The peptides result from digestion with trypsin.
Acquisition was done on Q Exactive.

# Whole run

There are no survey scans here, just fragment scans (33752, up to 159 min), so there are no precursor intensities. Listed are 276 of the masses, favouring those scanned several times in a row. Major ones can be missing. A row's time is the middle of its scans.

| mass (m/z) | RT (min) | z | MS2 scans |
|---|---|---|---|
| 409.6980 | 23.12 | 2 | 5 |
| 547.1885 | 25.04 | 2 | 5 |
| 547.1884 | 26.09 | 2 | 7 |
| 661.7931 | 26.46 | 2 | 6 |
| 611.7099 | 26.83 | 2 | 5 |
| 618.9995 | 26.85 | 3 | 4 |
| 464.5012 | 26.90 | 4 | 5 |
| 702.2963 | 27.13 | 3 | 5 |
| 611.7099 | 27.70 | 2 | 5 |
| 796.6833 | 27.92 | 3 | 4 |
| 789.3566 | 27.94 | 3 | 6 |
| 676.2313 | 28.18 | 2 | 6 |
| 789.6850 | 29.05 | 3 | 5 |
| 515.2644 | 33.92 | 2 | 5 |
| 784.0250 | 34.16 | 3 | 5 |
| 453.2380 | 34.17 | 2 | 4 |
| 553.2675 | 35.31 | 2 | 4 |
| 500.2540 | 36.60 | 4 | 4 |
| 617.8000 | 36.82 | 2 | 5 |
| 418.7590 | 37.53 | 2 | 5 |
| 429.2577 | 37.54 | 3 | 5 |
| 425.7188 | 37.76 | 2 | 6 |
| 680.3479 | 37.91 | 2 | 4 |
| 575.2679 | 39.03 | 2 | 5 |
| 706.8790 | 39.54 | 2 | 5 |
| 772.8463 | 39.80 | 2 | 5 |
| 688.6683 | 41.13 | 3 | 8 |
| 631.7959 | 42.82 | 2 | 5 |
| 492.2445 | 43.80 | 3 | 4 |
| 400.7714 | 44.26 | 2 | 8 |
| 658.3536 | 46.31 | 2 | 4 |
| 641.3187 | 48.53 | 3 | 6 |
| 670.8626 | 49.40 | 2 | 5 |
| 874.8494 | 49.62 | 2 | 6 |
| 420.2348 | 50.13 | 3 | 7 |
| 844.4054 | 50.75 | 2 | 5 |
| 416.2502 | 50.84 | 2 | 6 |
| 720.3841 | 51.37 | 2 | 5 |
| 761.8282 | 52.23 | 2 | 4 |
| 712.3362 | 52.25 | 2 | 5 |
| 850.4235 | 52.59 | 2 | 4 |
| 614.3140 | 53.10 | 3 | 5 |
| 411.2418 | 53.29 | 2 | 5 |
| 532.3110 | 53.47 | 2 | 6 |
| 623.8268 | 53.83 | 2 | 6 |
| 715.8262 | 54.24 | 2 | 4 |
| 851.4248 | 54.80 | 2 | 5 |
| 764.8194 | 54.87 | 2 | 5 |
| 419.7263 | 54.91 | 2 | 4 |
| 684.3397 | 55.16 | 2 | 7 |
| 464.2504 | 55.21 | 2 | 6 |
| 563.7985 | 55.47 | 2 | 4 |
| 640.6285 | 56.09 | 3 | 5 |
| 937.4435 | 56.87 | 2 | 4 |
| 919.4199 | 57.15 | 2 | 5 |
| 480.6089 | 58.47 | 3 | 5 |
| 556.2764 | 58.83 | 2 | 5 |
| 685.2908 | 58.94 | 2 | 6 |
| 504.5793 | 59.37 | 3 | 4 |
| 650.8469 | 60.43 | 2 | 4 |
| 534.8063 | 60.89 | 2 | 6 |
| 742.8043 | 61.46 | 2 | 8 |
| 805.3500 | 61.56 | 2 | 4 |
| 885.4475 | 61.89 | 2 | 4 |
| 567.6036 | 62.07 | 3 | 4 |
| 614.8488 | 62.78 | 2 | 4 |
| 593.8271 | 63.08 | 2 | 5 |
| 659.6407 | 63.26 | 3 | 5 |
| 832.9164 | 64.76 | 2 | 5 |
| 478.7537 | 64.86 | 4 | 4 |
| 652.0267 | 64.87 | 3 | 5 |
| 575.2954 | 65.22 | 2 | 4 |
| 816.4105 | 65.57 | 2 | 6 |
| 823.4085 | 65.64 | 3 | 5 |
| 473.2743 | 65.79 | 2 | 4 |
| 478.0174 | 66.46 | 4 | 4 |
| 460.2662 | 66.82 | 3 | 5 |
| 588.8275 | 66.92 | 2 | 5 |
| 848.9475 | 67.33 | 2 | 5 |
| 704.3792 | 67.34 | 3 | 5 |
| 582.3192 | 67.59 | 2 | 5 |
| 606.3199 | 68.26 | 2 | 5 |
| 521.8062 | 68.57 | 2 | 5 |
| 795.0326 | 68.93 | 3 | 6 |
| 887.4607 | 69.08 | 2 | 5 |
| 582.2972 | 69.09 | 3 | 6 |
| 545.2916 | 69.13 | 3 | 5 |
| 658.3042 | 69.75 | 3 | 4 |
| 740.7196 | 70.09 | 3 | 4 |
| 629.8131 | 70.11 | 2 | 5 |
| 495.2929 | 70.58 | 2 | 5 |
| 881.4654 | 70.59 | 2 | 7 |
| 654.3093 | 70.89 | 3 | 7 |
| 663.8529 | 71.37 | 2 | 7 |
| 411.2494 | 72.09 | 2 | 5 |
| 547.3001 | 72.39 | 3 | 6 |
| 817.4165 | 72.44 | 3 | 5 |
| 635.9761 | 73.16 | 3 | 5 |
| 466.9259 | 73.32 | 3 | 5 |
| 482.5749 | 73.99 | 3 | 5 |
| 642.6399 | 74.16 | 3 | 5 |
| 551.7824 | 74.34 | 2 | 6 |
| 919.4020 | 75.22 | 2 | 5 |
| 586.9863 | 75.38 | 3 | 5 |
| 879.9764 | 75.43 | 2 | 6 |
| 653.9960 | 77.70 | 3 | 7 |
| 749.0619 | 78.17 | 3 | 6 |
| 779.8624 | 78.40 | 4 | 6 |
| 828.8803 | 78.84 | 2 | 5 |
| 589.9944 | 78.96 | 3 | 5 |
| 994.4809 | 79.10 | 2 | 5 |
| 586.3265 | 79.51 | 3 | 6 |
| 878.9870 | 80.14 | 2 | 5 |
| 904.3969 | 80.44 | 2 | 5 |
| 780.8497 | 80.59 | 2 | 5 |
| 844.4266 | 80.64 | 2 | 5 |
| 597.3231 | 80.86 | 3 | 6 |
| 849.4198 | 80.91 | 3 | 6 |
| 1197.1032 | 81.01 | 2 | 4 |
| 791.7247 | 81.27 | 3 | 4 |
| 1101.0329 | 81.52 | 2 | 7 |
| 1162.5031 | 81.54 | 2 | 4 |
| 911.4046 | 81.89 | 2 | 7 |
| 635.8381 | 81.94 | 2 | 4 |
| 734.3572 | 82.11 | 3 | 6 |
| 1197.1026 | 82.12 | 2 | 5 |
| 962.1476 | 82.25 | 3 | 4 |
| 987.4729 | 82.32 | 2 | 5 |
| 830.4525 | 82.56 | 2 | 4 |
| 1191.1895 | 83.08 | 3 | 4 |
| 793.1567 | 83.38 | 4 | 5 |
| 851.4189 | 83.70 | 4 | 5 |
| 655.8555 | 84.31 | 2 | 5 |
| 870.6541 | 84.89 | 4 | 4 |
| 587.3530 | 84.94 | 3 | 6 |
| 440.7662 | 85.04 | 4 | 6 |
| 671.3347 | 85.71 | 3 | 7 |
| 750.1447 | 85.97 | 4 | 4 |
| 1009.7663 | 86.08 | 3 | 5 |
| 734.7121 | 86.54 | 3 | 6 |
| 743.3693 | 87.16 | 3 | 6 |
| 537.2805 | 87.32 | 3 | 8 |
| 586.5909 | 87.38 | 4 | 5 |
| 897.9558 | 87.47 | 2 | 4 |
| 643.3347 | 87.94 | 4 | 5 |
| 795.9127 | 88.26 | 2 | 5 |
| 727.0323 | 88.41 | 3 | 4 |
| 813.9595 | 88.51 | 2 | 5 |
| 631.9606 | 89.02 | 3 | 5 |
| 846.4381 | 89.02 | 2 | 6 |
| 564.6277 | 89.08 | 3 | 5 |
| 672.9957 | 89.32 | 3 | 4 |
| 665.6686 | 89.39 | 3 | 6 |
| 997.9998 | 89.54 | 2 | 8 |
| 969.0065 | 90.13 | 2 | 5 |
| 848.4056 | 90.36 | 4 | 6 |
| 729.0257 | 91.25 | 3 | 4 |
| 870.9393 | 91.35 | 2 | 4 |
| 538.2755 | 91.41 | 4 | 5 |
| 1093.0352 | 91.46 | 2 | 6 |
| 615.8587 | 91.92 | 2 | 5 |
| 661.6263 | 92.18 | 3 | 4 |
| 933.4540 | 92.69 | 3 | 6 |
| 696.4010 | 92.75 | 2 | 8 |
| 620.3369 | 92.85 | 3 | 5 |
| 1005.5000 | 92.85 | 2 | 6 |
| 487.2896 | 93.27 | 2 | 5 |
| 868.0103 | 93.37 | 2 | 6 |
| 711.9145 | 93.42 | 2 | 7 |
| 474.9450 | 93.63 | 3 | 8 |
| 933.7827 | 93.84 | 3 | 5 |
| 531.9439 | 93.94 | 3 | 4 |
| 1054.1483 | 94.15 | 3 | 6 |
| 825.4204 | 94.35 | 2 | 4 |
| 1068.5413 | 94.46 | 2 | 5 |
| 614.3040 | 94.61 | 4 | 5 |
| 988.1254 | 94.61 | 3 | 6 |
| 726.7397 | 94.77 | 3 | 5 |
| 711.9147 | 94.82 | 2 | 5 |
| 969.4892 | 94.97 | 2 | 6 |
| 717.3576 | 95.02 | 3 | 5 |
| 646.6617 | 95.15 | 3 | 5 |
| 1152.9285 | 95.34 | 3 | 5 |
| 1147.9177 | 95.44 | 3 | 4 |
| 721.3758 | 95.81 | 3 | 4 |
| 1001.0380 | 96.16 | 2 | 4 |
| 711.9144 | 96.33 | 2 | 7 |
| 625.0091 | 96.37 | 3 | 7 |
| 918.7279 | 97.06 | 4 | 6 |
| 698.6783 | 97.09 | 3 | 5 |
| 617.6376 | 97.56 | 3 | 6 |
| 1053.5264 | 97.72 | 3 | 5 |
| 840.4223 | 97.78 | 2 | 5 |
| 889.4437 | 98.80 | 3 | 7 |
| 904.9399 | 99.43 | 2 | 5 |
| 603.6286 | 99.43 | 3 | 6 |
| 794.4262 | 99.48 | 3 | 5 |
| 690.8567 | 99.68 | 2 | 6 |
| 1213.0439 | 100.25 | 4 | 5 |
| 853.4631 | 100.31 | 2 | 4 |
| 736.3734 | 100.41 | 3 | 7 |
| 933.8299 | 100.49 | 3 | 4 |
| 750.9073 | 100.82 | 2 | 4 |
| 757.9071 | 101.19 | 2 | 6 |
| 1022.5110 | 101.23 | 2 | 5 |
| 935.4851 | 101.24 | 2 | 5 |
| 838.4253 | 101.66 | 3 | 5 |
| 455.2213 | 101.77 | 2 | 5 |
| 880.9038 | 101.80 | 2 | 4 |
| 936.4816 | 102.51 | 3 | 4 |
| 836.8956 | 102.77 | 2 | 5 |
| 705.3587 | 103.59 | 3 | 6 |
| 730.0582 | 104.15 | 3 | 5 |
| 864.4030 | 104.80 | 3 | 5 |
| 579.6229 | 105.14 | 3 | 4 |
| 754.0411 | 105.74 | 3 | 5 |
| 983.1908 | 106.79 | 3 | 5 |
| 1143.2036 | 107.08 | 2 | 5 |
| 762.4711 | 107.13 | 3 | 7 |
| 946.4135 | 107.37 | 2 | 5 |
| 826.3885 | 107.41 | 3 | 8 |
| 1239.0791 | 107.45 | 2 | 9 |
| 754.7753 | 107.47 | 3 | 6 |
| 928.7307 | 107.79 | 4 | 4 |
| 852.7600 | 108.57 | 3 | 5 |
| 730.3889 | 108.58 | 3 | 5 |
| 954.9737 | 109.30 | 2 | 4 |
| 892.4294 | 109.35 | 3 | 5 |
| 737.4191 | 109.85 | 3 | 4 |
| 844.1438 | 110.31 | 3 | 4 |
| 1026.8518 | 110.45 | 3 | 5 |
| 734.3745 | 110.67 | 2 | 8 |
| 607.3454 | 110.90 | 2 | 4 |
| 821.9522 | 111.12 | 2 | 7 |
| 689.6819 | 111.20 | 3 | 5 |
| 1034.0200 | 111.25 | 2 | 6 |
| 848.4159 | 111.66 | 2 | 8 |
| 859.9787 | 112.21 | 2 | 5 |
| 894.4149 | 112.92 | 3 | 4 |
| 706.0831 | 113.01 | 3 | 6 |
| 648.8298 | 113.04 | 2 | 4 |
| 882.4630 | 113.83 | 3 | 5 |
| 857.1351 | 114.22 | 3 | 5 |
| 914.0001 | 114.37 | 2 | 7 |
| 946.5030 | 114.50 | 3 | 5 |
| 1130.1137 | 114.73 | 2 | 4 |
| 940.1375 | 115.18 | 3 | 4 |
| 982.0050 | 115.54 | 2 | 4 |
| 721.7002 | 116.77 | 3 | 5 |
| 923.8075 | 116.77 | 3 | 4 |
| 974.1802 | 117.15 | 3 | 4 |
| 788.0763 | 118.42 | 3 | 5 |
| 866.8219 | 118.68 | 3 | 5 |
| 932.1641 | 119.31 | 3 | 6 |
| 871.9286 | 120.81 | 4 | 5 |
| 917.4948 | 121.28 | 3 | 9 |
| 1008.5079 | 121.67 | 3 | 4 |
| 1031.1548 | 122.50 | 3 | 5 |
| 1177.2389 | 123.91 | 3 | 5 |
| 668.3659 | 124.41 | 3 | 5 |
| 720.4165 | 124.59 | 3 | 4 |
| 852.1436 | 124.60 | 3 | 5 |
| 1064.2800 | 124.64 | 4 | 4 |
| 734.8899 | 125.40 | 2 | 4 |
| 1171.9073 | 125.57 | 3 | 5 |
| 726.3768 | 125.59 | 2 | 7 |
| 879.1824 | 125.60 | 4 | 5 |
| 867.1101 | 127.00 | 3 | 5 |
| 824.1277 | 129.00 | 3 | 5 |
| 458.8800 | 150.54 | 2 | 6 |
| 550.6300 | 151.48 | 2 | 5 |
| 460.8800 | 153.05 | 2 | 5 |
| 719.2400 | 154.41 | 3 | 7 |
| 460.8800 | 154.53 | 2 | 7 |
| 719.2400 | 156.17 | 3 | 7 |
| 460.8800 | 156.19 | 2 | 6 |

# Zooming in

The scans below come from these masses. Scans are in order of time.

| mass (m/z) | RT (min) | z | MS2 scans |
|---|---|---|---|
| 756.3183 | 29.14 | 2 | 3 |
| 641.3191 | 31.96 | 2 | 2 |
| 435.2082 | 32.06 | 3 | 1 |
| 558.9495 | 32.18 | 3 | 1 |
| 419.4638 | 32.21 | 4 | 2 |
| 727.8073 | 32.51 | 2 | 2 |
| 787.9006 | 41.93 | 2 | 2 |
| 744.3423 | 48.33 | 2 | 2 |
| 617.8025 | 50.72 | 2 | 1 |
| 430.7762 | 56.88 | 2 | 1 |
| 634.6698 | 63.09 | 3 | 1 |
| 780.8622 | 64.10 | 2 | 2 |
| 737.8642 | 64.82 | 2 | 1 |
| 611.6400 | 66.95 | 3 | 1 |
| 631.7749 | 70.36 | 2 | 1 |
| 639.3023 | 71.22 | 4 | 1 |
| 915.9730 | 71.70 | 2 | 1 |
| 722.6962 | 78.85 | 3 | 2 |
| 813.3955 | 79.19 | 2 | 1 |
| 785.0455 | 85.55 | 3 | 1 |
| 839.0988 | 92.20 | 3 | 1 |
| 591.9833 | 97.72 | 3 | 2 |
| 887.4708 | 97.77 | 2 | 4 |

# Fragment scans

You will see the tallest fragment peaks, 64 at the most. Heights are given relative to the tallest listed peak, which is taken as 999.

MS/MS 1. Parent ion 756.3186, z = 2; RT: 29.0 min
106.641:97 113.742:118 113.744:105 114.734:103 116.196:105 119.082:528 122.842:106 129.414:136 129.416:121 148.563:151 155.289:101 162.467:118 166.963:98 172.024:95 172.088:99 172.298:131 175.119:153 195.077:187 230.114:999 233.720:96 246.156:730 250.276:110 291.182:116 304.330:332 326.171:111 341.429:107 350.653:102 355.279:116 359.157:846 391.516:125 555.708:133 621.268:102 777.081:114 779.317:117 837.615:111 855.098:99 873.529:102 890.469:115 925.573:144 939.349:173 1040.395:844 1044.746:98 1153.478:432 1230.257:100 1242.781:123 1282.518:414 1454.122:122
Marked peaks:
  175.119 y(1)
  246.156 y(2)
  779.317 y(7)
  939.349 y(8)
  1040.395 y(9)
  1153.478 y(10)
  1282.518 y(11)
  230.114 b(2)
  359.157 b(3)
Candidate peptides:
1. TQEITC(+57.02)ESSDDAR | 99%

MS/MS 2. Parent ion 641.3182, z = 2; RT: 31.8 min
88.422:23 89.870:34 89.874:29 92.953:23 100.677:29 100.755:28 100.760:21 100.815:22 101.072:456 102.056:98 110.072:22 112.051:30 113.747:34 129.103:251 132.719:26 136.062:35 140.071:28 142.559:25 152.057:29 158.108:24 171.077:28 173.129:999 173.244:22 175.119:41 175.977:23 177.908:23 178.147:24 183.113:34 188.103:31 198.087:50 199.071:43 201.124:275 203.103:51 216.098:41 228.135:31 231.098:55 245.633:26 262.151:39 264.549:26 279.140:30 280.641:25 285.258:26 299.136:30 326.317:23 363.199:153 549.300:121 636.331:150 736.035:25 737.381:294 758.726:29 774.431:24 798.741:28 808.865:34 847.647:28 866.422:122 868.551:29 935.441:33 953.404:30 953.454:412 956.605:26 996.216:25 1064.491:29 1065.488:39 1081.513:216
Marked peaks:
  175.119 y(1)
  262.151 y(2)
  363.199 y(3)
  549.300 y(5)
  636.331 y(6)
  737.381 y(7)
  866.422 y(8)
  953.454 y(9)
  1081.513 y(10)
  201.124 b(2)
  935.441 y(9)-H2O
  1064.491 y(10)-NH3
  183.113 b(2)-H2O
  173.129 a(2)
  188.103 QS-CO internal
  198.087 QS-H2O internal
  203.103 ET-CO internal
  216.098 QS internal
  228.135 VQ internal
  231.098 ET internal
  101.072 imm(Q)
  102.056 imm(E)
  1065.488 y(10)-NH3 M+1
Candidate peptides:
1. TVQSETSSVTSR | 99%

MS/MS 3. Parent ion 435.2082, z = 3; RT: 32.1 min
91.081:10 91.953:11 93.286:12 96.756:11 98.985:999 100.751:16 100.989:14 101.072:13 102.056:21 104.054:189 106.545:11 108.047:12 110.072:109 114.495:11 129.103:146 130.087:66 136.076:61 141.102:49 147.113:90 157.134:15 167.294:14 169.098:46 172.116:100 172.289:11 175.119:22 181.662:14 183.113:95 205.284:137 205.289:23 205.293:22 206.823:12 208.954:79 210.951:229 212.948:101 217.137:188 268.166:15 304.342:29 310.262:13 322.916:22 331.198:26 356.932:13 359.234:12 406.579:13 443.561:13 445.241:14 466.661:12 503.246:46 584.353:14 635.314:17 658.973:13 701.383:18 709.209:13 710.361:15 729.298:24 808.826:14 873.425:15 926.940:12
Marked peaks:
  147.113 y(1)
  331.198 y(3)
  445.241 y(4)
  710.361 y(6)
  873.425 y(7)
  129.103 y(1)-H2O
  130.087 y(1)-NH3
  217.137 a(2)
  101.072 imm(Q)
  104.054 imm(M)
  110.072 imm(H)
  136.076 imm(Y)
Candidate peptides:
1. MLADYHQNPSK | 80%
2. something unlisted | 20%

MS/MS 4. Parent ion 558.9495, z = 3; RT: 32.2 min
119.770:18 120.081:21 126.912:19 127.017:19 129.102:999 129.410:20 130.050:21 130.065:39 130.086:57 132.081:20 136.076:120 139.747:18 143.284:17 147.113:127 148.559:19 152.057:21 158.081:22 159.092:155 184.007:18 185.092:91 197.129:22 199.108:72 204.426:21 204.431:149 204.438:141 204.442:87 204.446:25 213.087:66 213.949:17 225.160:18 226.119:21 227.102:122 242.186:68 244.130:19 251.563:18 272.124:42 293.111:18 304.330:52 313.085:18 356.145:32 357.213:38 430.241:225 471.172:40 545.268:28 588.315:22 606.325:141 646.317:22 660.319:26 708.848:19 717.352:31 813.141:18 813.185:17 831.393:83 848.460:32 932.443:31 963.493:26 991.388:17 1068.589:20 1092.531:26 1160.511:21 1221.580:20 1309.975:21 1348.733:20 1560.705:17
Marked peaks:
  147.113 y(1)
  606.325 y(5)
  848.460 y(8)
  963.493 y(9)
  1092.531 y(10)
  1221.580 y(11)
  242.186 b(2)
  357.213 b(3)
  129.102 y(1)-H2O
  130.086 y(1)-NH3
  588.315 y(5)-H2O
  225.160 b(2)-NH3
  120.081 imm(F)
Candidate peptides:
1. IKDPEEDGGKPNTFK | 99%

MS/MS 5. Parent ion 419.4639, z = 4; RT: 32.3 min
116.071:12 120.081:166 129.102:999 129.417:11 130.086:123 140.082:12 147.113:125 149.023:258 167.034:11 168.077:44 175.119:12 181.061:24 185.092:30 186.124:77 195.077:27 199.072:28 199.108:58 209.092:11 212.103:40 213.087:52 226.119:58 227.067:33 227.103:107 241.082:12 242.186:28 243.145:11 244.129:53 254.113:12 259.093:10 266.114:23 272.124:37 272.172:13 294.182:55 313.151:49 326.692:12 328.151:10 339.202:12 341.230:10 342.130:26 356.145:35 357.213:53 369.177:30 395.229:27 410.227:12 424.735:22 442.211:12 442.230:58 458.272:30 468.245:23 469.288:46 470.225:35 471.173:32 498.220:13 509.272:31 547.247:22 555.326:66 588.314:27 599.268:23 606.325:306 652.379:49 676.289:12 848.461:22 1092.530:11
Same neutral mass as scan 4, at another charge and at about the same time. Recurring here: scan 4's b(2), b(3), y(1), y(5), y(8) and y(10).
Marked peaks:
  147.113 y(1)
  294.182 y(2)
  395.229 y(3)
  509.272 y(4)
  606.325 y(5)
  848.461 y(8)
  424.735 y(8)^2+
  1092.530 y(10)
  242.186 b(2)
  357.213 b(3)
  129.102 y(1)-H2O
  130.086 y(1)-NH3
  588.314 y(5)-H2O
  339.202 b(3)-H2O
  243.145 GGK internal
  313.151 PNT internal
  342.130 DPE internal
  356.145 PEE internal
  470.225 KDPE internal
  471.173 DPEE internal
  120.081 imm(F)
Candidate peptides:
1. IKDPEEDGGKPNTFK | 99%

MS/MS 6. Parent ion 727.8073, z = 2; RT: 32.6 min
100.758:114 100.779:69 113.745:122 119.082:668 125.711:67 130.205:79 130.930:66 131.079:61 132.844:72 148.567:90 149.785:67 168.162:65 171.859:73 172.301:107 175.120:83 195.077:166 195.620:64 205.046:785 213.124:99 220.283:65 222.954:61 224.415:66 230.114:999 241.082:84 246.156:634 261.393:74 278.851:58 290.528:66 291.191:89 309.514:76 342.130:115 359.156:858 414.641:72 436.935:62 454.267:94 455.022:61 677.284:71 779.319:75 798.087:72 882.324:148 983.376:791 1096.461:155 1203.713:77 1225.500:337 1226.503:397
Relative to scan 1, the neutral mass is about 57.02 Da lighter. Shared peaks include scan 1's b(2), b(3), y(1), y(2) and y(7). Moved by the same mass: scan 1's y(8) to 882.324, y(9) to 983.376, y(10) to 1096.461, y(11) to 1225.500.
Marked peaks:
  175.120 y(1)
  246.156 y(2)
  779.319 y(7)
  882.324 y(8)
  983.376 y(9)
  1096.461 y(10)
  1225.500 y(11)
  677.284 y(12)^2+
  230.114 b(2)
  359.156 b(3)
  342.130 b(3)-NH3
  1226.503 y(11) M+1
Candidate peptides:
1. TQEITCESSDDAR | 99%

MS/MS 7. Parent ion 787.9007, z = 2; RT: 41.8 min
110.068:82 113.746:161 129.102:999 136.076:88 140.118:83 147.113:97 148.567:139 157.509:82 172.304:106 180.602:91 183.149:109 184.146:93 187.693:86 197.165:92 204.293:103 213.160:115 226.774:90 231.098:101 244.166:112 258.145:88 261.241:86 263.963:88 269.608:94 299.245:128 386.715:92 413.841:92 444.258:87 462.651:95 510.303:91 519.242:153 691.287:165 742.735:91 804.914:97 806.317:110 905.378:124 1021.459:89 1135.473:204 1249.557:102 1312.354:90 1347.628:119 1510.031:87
Marked peaks:
  147.113 y(1)
  519.242 y(5)
  691.287 y(7)
  806.317 y(8)
  905.378 y(9)
  1135.473 y(11)
  1347.628 y(13)
  129.102 y(1)-H2O
  258.145 y(2)-H2O
  299.245 a(3)
Candidate peptides:
1. KVVITEVN(+0.98)GDAGDEK | 99%

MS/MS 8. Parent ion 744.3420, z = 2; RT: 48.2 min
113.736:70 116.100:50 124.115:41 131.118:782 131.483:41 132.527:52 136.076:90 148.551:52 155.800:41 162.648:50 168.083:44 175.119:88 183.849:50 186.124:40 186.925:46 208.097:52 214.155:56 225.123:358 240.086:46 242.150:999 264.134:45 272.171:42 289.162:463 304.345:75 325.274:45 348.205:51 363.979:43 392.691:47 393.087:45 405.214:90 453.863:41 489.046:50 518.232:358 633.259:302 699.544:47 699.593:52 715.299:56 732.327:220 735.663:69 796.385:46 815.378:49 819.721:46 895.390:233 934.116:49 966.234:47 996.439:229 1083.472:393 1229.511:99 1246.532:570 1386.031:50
Marked peaks:
  175.119 y(1)
  289.162 y(2)
  518.232 y(4)
  633.259 y(5)
  732.327 y(6)
  895.390 y(7)
  996.439 y(8)
  1083.472 y(9)
  1246.532 y(10)
  242.150 b(2)
  405.214 b(3)
  715.299 y(6)-NH3
  1229.511 y(10)-NH3
  225.123 b(2)-NH3
  214.155 a(2)
  136.076 imm(Y)
Candidate peptides:
1. LQYSTYVDNDNR | 99%

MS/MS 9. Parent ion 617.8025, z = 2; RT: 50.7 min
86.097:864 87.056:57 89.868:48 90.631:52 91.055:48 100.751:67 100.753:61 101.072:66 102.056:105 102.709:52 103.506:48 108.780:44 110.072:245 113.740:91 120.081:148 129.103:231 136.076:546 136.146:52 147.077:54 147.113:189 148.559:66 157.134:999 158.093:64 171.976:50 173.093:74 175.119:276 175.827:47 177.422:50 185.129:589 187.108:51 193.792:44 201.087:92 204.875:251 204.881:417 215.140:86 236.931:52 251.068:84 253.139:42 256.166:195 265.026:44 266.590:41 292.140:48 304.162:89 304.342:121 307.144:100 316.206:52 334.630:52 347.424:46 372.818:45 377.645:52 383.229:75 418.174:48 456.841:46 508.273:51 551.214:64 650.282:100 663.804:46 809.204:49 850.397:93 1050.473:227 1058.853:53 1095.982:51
Marked peaks:
  147.113 y(1)
  307.144 y(2)
  551.214 y(4)
  650.282 y(5)
  850.397 y(7)
  1050.473 y(9)
  185.129 b(2)
  256.166 b(3)
  129.103 y(1)-H2O
  418.174 y(3)-H2O
  157.134 a(2)
  173.093 AE-CO internal
  201.087 AE internal
  86.097 imm(L/I)
  102.056 imm(E)
Candidate peptides:
1. AIAESLVDEC(+57.02)K | 99%

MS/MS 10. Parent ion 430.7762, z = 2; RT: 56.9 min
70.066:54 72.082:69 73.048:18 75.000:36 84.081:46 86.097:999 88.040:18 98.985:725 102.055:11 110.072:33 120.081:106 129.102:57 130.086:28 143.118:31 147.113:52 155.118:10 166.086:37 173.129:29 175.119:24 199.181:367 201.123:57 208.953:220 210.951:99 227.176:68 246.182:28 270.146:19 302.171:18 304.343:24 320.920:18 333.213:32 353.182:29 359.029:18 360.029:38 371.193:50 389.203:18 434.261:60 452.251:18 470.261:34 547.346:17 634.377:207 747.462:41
Marked peaks:
  147.113 y(1)
  246.182 y(2)
  333.213 y(3)
  434.261 y(4)
  547.346 y(5)
  634.377 y(6)
  747.462 y(7)
  227.176 b(2)
  129.102 y(1)-H2O
  130.086 y(1)-NH3
  199.181 a(2)
  173.129 LS-CO internal
  201.123 LS internal
  302.171 SIT internal
  389.203 SITS internal
  72.082 imm(V)
  84.081 imm(K-NH3)
  86.097 imm(L/I)
Candidate peptides:
1. LLSITSVK | 99%

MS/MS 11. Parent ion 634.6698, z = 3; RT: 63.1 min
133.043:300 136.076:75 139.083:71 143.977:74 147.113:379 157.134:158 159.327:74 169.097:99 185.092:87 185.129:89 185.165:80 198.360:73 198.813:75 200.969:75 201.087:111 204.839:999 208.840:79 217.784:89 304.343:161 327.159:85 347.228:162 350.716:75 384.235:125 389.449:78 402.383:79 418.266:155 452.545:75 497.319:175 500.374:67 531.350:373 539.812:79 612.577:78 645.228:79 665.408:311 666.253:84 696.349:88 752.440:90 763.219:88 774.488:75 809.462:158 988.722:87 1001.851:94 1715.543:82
Marked peaks:
  147.113 y(1)
  347.228 y(3)
  418.266 y(4)
  531.350 y(5)
  384.235 b(3)
  497.319 b(4)
  665.408 b(6)
  752.440 b(7)
  809.462 b(8)
  133.043 imm(C(cam))
Candidate peptides:
1. LNRLPASGC(+57.02)GDMVLATVK | 99%

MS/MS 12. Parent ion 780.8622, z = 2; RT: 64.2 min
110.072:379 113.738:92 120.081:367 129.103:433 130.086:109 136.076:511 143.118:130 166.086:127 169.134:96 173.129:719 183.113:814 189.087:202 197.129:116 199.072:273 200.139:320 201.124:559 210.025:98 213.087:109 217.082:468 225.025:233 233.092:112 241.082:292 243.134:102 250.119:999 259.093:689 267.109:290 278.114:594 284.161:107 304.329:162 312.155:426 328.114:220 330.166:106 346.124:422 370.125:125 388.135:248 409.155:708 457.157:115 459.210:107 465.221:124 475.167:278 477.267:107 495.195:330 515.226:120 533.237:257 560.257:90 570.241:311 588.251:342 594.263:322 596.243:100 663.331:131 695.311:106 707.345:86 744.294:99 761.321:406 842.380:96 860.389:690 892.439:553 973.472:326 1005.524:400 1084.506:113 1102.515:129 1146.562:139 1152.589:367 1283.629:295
Marked peaks:
  166.086 y(1)
  533.237 y(4)
  761.321 y(6)
  860.389 y(7)
  973.472 y(8)
  1102.515 y(9)
  201.124 b(2)
  330.166 b(3)
  459.210 b(4)
  588.251 b(5)
  515.226 y(4)-H2O
  744.294 y(6)-NH3
  842.380 y(7)-H2O
  1084.506 y(9)-H2O
  183.113 b(2)-H2O
  312.155 b(3)-H2O
  570.241 b(5)-H2O
  173.129 a(2)
  560.257 a(5)
  328.114 SEE-H2O internal
  346.124 SEE internal
  370.125 EEE-H2O internal
  388.135 EEE internal
  465.221 VNNH internal
  475.167 SEEE internal
  495.195 NNHE internal
  110.072 imm(H)
  120.081 imm(F)
Candidate peptides:
1. LSEEEIVNNHETF | 99%

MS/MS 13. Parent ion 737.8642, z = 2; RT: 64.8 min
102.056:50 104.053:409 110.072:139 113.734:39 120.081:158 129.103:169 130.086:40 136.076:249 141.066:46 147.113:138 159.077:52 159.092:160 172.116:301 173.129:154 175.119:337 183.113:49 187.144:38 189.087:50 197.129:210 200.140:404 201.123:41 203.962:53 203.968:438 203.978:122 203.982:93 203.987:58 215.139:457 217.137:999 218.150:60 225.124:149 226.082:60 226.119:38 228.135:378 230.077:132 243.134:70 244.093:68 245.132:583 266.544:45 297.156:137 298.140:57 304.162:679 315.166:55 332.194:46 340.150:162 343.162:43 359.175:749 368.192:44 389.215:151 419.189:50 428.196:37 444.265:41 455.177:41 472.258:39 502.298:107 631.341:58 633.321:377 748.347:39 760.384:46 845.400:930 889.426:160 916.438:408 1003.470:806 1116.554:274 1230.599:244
Marked peaks:
  175.119 y(1)
  304.162 y(2)
  419.189 y(3)
  633.321 y(5)
  748.347 y(6)
  845.400 y(7)
  916.438 y(8)
  1003.470 y(9)
  1116.554 y(10)
  1230.599 y(11)
  245.132 b(2)
  359.175 b(3)
  472.258 b(4)
  217.137 a(2)
  444.265 a(4)
  141.066 SA-H2O internal
  159.077 SA internal
  173.129 LS-CO internal
  183.113 LS-H2O internal
  187.144 TI-CO internal
  197.129 TI-H2O internal
  200.140 IN-CO internal
  201.123 LS internal
  215.139 TI internal
  228.135 IN internal
  297.156 NLS-H2O internal
  315.166 NLS internal
  102.056 imm(E)
  104.053 imm(M)
Candidate peptides:
1. MINLSAPDTIDER | 99%

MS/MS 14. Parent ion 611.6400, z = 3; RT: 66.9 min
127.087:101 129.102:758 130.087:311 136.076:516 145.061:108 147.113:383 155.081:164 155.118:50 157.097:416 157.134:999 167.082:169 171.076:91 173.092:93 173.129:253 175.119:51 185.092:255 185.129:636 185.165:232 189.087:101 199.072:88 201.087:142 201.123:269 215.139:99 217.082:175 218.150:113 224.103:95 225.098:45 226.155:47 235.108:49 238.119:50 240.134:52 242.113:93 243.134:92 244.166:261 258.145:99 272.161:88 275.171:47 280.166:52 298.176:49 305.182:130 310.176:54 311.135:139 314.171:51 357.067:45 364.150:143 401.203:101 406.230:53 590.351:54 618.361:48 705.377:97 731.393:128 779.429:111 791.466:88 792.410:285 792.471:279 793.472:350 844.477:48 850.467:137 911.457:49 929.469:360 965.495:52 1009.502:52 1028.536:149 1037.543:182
Marked peaks:
  147.113 y(1)
  218.150 y(2)
  305.182 y(3)
  406.230 y(4)
  590.351 y(6)
  705.377 y(7)
  792.410 y(8)
  929.469 y(9)
  1028.536 y(10)
  145.061 b(2)
  242.113 b(3)
  129.102 y(1)-H2O
  130.087 y(1)-NH3
  201.123 y(2)-NH3
  911.457 y(9)-H2O
  224.103 b(3)-H2O
  311.135 b(4)-H2O
  272.161 SLA internal
  280.166 PSL-H2O internal
  298.176 PSL internal
  314.171 LAE internal
  364.150 AEY internal
  401.203 SLAE internal
  136.076 imm(Y)
Candidate peptides:
1. SGPSLAEYVHSDLATSAK | 99%
Probably mixed in: GVTDAYDLLQK (2+), giving b(2) 157.097, b(3) 258.145, y(2) 275.171, y(6) 779.429, y(7) 850.467, y(8) 965.495

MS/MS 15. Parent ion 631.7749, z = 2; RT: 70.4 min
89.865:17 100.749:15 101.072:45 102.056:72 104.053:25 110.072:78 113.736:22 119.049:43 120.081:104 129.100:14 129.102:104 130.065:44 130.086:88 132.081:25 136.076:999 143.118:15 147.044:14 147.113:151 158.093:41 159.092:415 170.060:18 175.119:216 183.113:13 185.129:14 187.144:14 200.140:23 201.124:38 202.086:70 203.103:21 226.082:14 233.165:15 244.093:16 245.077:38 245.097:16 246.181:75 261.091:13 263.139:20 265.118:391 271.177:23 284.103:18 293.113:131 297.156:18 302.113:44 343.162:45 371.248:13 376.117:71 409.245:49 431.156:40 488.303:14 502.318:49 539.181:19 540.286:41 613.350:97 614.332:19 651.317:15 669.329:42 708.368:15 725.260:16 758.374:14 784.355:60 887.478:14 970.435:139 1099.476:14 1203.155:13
Marked peaks:
  147.113 y(1)
  246.181 y(2)
  409.245 y(3)
  540.286 y(4)
  669.329 y(5)
  784.355 y(6)
  970.435 y(7)
  1099.476 y(8)
  293.113 b(2)
  129.102 y(1)-H2O
  130.086 y(1)-NH3
  651.317 y(5)-H2O
  265.118 a(2)
  245.077 DE internal
  261.091 EM internal
  263.139 YV internal
  302.113 WD internal
  376.117 DEM internal
  431.156 EWD internal
  539.181 DEMY internal
  102.056 imm(E)
  104.053 imm(M)
  136.076 imm(Y)
  159.092 imm(W)
Candidate peptides:
1. YEWDEMYVK | 99%

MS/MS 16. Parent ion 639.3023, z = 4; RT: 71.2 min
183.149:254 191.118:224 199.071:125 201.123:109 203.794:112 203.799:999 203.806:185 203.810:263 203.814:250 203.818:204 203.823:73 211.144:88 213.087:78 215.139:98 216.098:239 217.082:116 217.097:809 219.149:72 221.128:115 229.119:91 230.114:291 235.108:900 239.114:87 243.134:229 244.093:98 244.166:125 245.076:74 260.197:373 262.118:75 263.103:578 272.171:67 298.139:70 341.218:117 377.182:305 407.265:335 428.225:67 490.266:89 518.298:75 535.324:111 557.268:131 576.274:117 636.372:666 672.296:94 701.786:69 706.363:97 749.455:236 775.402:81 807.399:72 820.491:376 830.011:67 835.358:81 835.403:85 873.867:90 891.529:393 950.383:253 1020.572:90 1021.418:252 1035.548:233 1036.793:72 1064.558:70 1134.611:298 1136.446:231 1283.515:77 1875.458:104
Marked peaks:
  260.197 y(2)
  407.265 y(3)
  535.324 y(4)
  636.372 y(5)
  749.455 y(6)
  820.491 y(7)
  891.529 y(8)
  1020.572 y(9)
  1134.611 y(10)
  263.103 b(2)
  1283.515 b(11)
  518.298 y(4)-NH3
  701.786 b(12)-H2O^2+
  235.108 a(2)
  377.182 TQF internal
  428.225 GRVD internal
  490.266 ITQF internal
Candidate peptides:
1. FDEGRVDYDGEHNEAAITQFIK | 99%

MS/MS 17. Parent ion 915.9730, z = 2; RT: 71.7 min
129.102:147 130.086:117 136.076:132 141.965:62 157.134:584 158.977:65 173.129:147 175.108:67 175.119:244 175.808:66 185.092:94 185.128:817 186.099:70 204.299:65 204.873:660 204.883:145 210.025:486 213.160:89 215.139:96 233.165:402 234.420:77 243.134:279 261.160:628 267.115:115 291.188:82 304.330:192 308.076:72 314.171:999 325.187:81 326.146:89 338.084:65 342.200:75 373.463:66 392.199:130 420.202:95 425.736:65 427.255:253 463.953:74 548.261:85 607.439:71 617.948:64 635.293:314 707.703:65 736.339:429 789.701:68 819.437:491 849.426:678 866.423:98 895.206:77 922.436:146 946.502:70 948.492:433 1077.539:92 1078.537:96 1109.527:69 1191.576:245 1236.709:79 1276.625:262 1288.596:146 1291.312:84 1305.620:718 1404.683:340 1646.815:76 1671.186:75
Marked peaks:
  175.119 y(1)
  420.202 y(4)
  548.261 y(5)
  635.293 y(6)
  736.339 y(7)
  849.426 y(8)
  948.492 y(9)
  1077.539 y(10)
  1191.576 y(11)
  1305.620 y(12)
  1404.683 y(13)
  1646.815 y(15)
  185.128 b(2)
  314.171 b(3)
  427.255 b(4)
  1288.596 y(12)-NH3
  866.423 b(8)-NH3
  157.134 a(2)
  213.160 LV internal
  215.139 LT internal
  243.134 LE internal
  342.200 ELV internal
  1078.537 y(10) M+1
Candidate peptides:
1. ALELVNNEVLTSQGGMR | 99%

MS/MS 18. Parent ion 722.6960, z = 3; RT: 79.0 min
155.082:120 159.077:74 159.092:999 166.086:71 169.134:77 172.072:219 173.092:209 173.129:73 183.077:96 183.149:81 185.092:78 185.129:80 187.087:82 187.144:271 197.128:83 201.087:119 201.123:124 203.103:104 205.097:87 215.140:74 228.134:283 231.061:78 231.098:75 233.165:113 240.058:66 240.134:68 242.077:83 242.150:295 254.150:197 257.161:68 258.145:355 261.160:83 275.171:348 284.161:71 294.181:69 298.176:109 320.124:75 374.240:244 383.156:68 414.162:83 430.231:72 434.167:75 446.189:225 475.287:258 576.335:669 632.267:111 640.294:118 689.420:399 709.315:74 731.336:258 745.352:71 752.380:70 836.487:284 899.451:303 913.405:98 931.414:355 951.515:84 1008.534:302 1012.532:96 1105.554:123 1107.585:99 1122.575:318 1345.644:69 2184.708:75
Marked peaks:
  275.171 y(2)
  374.240 y(3)
  475.287 y(4)
  576.335 y(5)
  689.420 y(6)
  836.487 y(7)
  951.515 y(8)
  1008.534 y(9)
  1122.575 y(10)
  201.087 b(2)
  931.414 b(8)
  257.161 y(2)-H2O
  258.145 y(2)-NH3
  1105.554 y(10)-NH3
  183.077 b(2)-H2O
  640.294 b(6)-H2O
  913.405 b(8)-H2O
  173.092 a(2)
  172.072 NG internal
  173.129 TV-CO internal
  185.092 TT-H2O internal
  187.144 IT-CO internal
  197.128 IT-H2O internal
  201.123 TV internal
  203.103 TT internal
  215.140 IT internal
  228.134 LN internal
  231.061 DD internal
  233.165 FI-CO internal
  261.160 FI internal
  320.124 GDF internal
  430.231 TTVQ internal
  434.167 NGDF internal
  446.189 KDDS internal
  159.092 imm(W)
Candidate peptides:
1. EAVKDDSWLNGDFITTVQK | 99%

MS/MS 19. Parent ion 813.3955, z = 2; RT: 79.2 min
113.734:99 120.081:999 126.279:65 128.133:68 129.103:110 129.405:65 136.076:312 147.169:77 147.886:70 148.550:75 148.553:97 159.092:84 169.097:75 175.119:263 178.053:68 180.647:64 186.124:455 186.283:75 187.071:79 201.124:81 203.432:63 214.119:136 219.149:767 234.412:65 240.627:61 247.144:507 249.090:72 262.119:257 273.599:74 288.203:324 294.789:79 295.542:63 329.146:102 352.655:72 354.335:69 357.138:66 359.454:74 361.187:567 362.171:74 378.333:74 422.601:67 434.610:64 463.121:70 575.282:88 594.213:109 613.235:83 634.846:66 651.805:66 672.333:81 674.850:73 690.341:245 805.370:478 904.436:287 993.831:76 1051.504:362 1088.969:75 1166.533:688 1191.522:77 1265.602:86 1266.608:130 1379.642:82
Marked peaks:
  175.119 y(1)
  288.203 y(2)
  690.341 y(6)
  805.370 y(7)
  904.436 y(8)
  1051.504 y(9)
  1166.533 y(10)
  1265.602 y(11)
  1379.642 y(12)
  247.144 b(2)
  361.187 b(3)
  575.282 b(5)
  672.333 y(6)-H2O
  1191.522 b(11)-H2O
  219.149 a(2)
  186.124 NV-CO internal
  187.071 GE internal
  214.119 NV internal
  262.119 FN internal
  329.146 NVD internal
  362.171 VDF internal
  120.081 imm(F)
  1266.608 y(11) M+1
Candidate peptides:
1. VFNVDFVDESGEIR | 99%

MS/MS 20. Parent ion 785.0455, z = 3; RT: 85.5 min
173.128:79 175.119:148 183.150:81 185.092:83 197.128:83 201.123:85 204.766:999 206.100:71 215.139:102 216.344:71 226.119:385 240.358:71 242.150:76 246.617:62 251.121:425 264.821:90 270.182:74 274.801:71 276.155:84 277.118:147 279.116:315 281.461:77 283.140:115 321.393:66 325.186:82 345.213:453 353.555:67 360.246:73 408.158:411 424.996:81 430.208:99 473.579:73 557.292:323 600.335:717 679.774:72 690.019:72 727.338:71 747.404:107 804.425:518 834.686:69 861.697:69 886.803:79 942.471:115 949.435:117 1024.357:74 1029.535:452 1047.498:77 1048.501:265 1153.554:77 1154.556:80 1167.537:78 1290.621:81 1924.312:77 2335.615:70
Marked peaks: nothing assigned
Candidate peptides: no peptide assigned

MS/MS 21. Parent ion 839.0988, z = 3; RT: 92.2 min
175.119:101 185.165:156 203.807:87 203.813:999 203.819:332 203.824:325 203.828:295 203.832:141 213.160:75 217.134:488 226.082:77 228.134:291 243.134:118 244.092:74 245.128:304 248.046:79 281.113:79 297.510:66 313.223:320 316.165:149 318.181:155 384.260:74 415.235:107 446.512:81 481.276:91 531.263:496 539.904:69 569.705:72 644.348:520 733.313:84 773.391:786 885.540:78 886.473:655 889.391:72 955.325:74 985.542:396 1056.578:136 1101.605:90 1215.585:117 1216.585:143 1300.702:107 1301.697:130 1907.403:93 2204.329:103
Marked peaks:
  175.119 y(1)
  531.263 y(4)
  644.348 y(5)
  773.391 y(6)
  886.473 y(7)
  985.542 y(8)
  1056.578 y(9)
  1300.702 y(11)
  228.134 b(3)
  1215.585 b(14)
  481.276 b(6)-H2O
  316.165 PFA internal
  318.181 FAV internal
  415.235 PFAV internal
  1216.585 b(14) M+1
  1301.697 y(11) M+1
Candidate peptides:
1. AVGLASADIGGTSDPFAVIELNNQR | 90%

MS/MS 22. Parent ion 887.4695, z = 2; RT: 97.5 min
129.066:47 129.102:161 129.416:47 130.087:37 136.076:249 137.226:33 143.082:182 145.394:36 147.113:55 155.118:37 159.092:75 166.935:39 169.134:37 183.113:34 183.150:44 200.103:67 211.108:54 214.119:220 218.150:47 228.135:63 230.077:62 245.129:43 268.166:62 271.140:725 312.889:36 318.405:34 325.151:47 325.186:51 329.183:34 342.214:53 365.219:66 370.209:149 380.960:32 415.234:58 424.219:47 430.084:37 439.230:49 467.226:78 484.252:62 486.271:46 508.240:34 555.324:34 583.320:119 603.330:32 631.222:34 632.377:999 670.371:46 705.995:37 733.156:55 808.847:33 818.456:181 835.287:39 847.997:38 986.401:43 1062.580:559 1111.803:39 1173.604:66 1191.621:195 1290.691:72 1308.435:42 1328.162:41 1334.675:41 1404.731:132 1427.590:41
Marked peaks:
  147.113 y(1)
  218.150 y(2)
  365.219 y(3)
  632.377 y(6)
  818.456 y(7)
  1062.580 y(9)
  1191.621 y(10)
  1290.691 y(11)
  1404.731 y(12)
  143.082 b(2)
  271.140 b(3)
  370.209 b(4)
  484.252 b(5)
  583.320 b(6)
  129.102 y(1)-H2O
  130.087 y(1)-NH3
  1173.604 y(10)-H2O
  467.226 b(5)-NH3
  342.214 a(4)
  555.324 a(6)
  200.103 AQ internal
  214.119 VN internal
  228.135 QV internal
  245.129 PF internal
  268.166 PGL internal
  415.234 PGLF internal
  486.271 PGLFA internal
  159.092 imm(W)
Candidate peptides:
1. AAQVNVEPFWPGLFAK | 99%

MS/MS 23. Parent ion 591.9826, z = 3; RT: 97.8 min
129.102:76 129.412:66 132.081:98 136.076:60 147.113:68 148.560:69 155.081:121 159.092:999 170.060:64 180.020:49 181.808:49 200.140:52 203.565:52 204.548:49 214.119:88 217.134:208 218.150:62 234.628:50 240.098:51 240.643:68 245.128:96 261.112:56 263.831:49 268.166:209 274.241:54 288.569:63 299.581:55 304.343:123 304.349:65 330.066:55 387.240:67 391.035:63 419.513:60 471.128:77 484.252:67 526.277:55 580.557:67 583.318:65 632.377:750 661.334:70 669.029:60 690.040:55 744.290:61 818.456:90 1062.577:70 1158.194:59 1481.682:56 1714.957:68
Same neutral mass as scan 22, in a different charge state and at about the same time. Recurring here: scan 22's b(5), b(6), y(1), y(2), y(6), y(7) and y(9).
Marked peaks:
  147.113 y(1)
  218.150 y(2)
  268.166 y(5)^2+
  632.377 y(6)
  818.456 y(7)
  1062.577 y(9)
  484.252 b(5)
  583.318 b(6)
  129.102 y(1)-H2O
  200.140 y(2)-H2O
  155.081 PG internal
  214.119 VN internal
  217.134 PF-CO internal
  245.128 PF internal
  159.092 imm(W)
Candidate peptides:
1. AAQVNVEPFWPGLFAK | 99%

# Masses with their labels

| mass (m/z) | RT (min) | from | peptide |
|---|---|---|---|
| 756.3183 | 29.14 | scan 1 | TQEITC(+57.02)ESSDDAR |
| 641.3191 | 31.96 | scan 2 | TVQSETSSVTSR |
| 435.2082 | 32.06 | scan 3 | MLADYHQNPSK (uncertain) |
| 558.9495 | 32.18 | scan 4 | IKDPEEDGGKPNTFK |
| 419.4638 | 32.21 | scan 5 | IKDPEEDGGKPNTFK |
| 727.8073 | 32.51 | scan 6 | TQEITCESSDDAR |
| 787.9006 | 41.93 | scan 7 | KVVITEVN(+0.98)GDAGDEK |
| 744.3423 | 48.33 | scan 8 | LQYSTYVDNDNR |
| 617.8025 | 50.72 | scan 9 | AIAESLVDEC(+57.02)K |
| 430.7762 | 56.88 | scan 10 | LLSITSVK |
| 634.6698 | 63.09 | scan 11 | LNRLPASGC(+57.02)GDMVLATVK |
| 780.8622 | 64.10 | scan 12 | LSEEEIVNNHETF |
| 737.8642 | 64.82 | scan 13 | MINLSAPDTIDER |
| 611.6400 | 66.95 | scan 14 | SGPSLAEYVHSDLATSAK |
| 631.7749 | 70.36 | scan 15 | YEWDEMYVK |
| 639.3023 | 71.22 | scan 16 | FDEGRVDYDGEHNEAAITQFIK |
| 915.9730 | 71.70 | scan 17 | ALELVNNEVLTSQGGMR |
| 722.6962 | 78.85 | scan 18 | EAVKDDSWLNGDFITTVQK |
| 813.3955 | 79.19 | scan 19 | VFNVDFVDESGEIR |
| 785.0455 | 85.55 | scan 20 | unlabelled |
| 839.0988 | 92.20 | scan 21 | AVGLASADIGGTSDPFAVIELNNQR |
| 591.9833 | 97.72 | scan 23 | AAQVNVEPFWPGLFAK |
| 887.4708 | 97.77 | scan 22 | AAQVNVEPFWPGLFAK |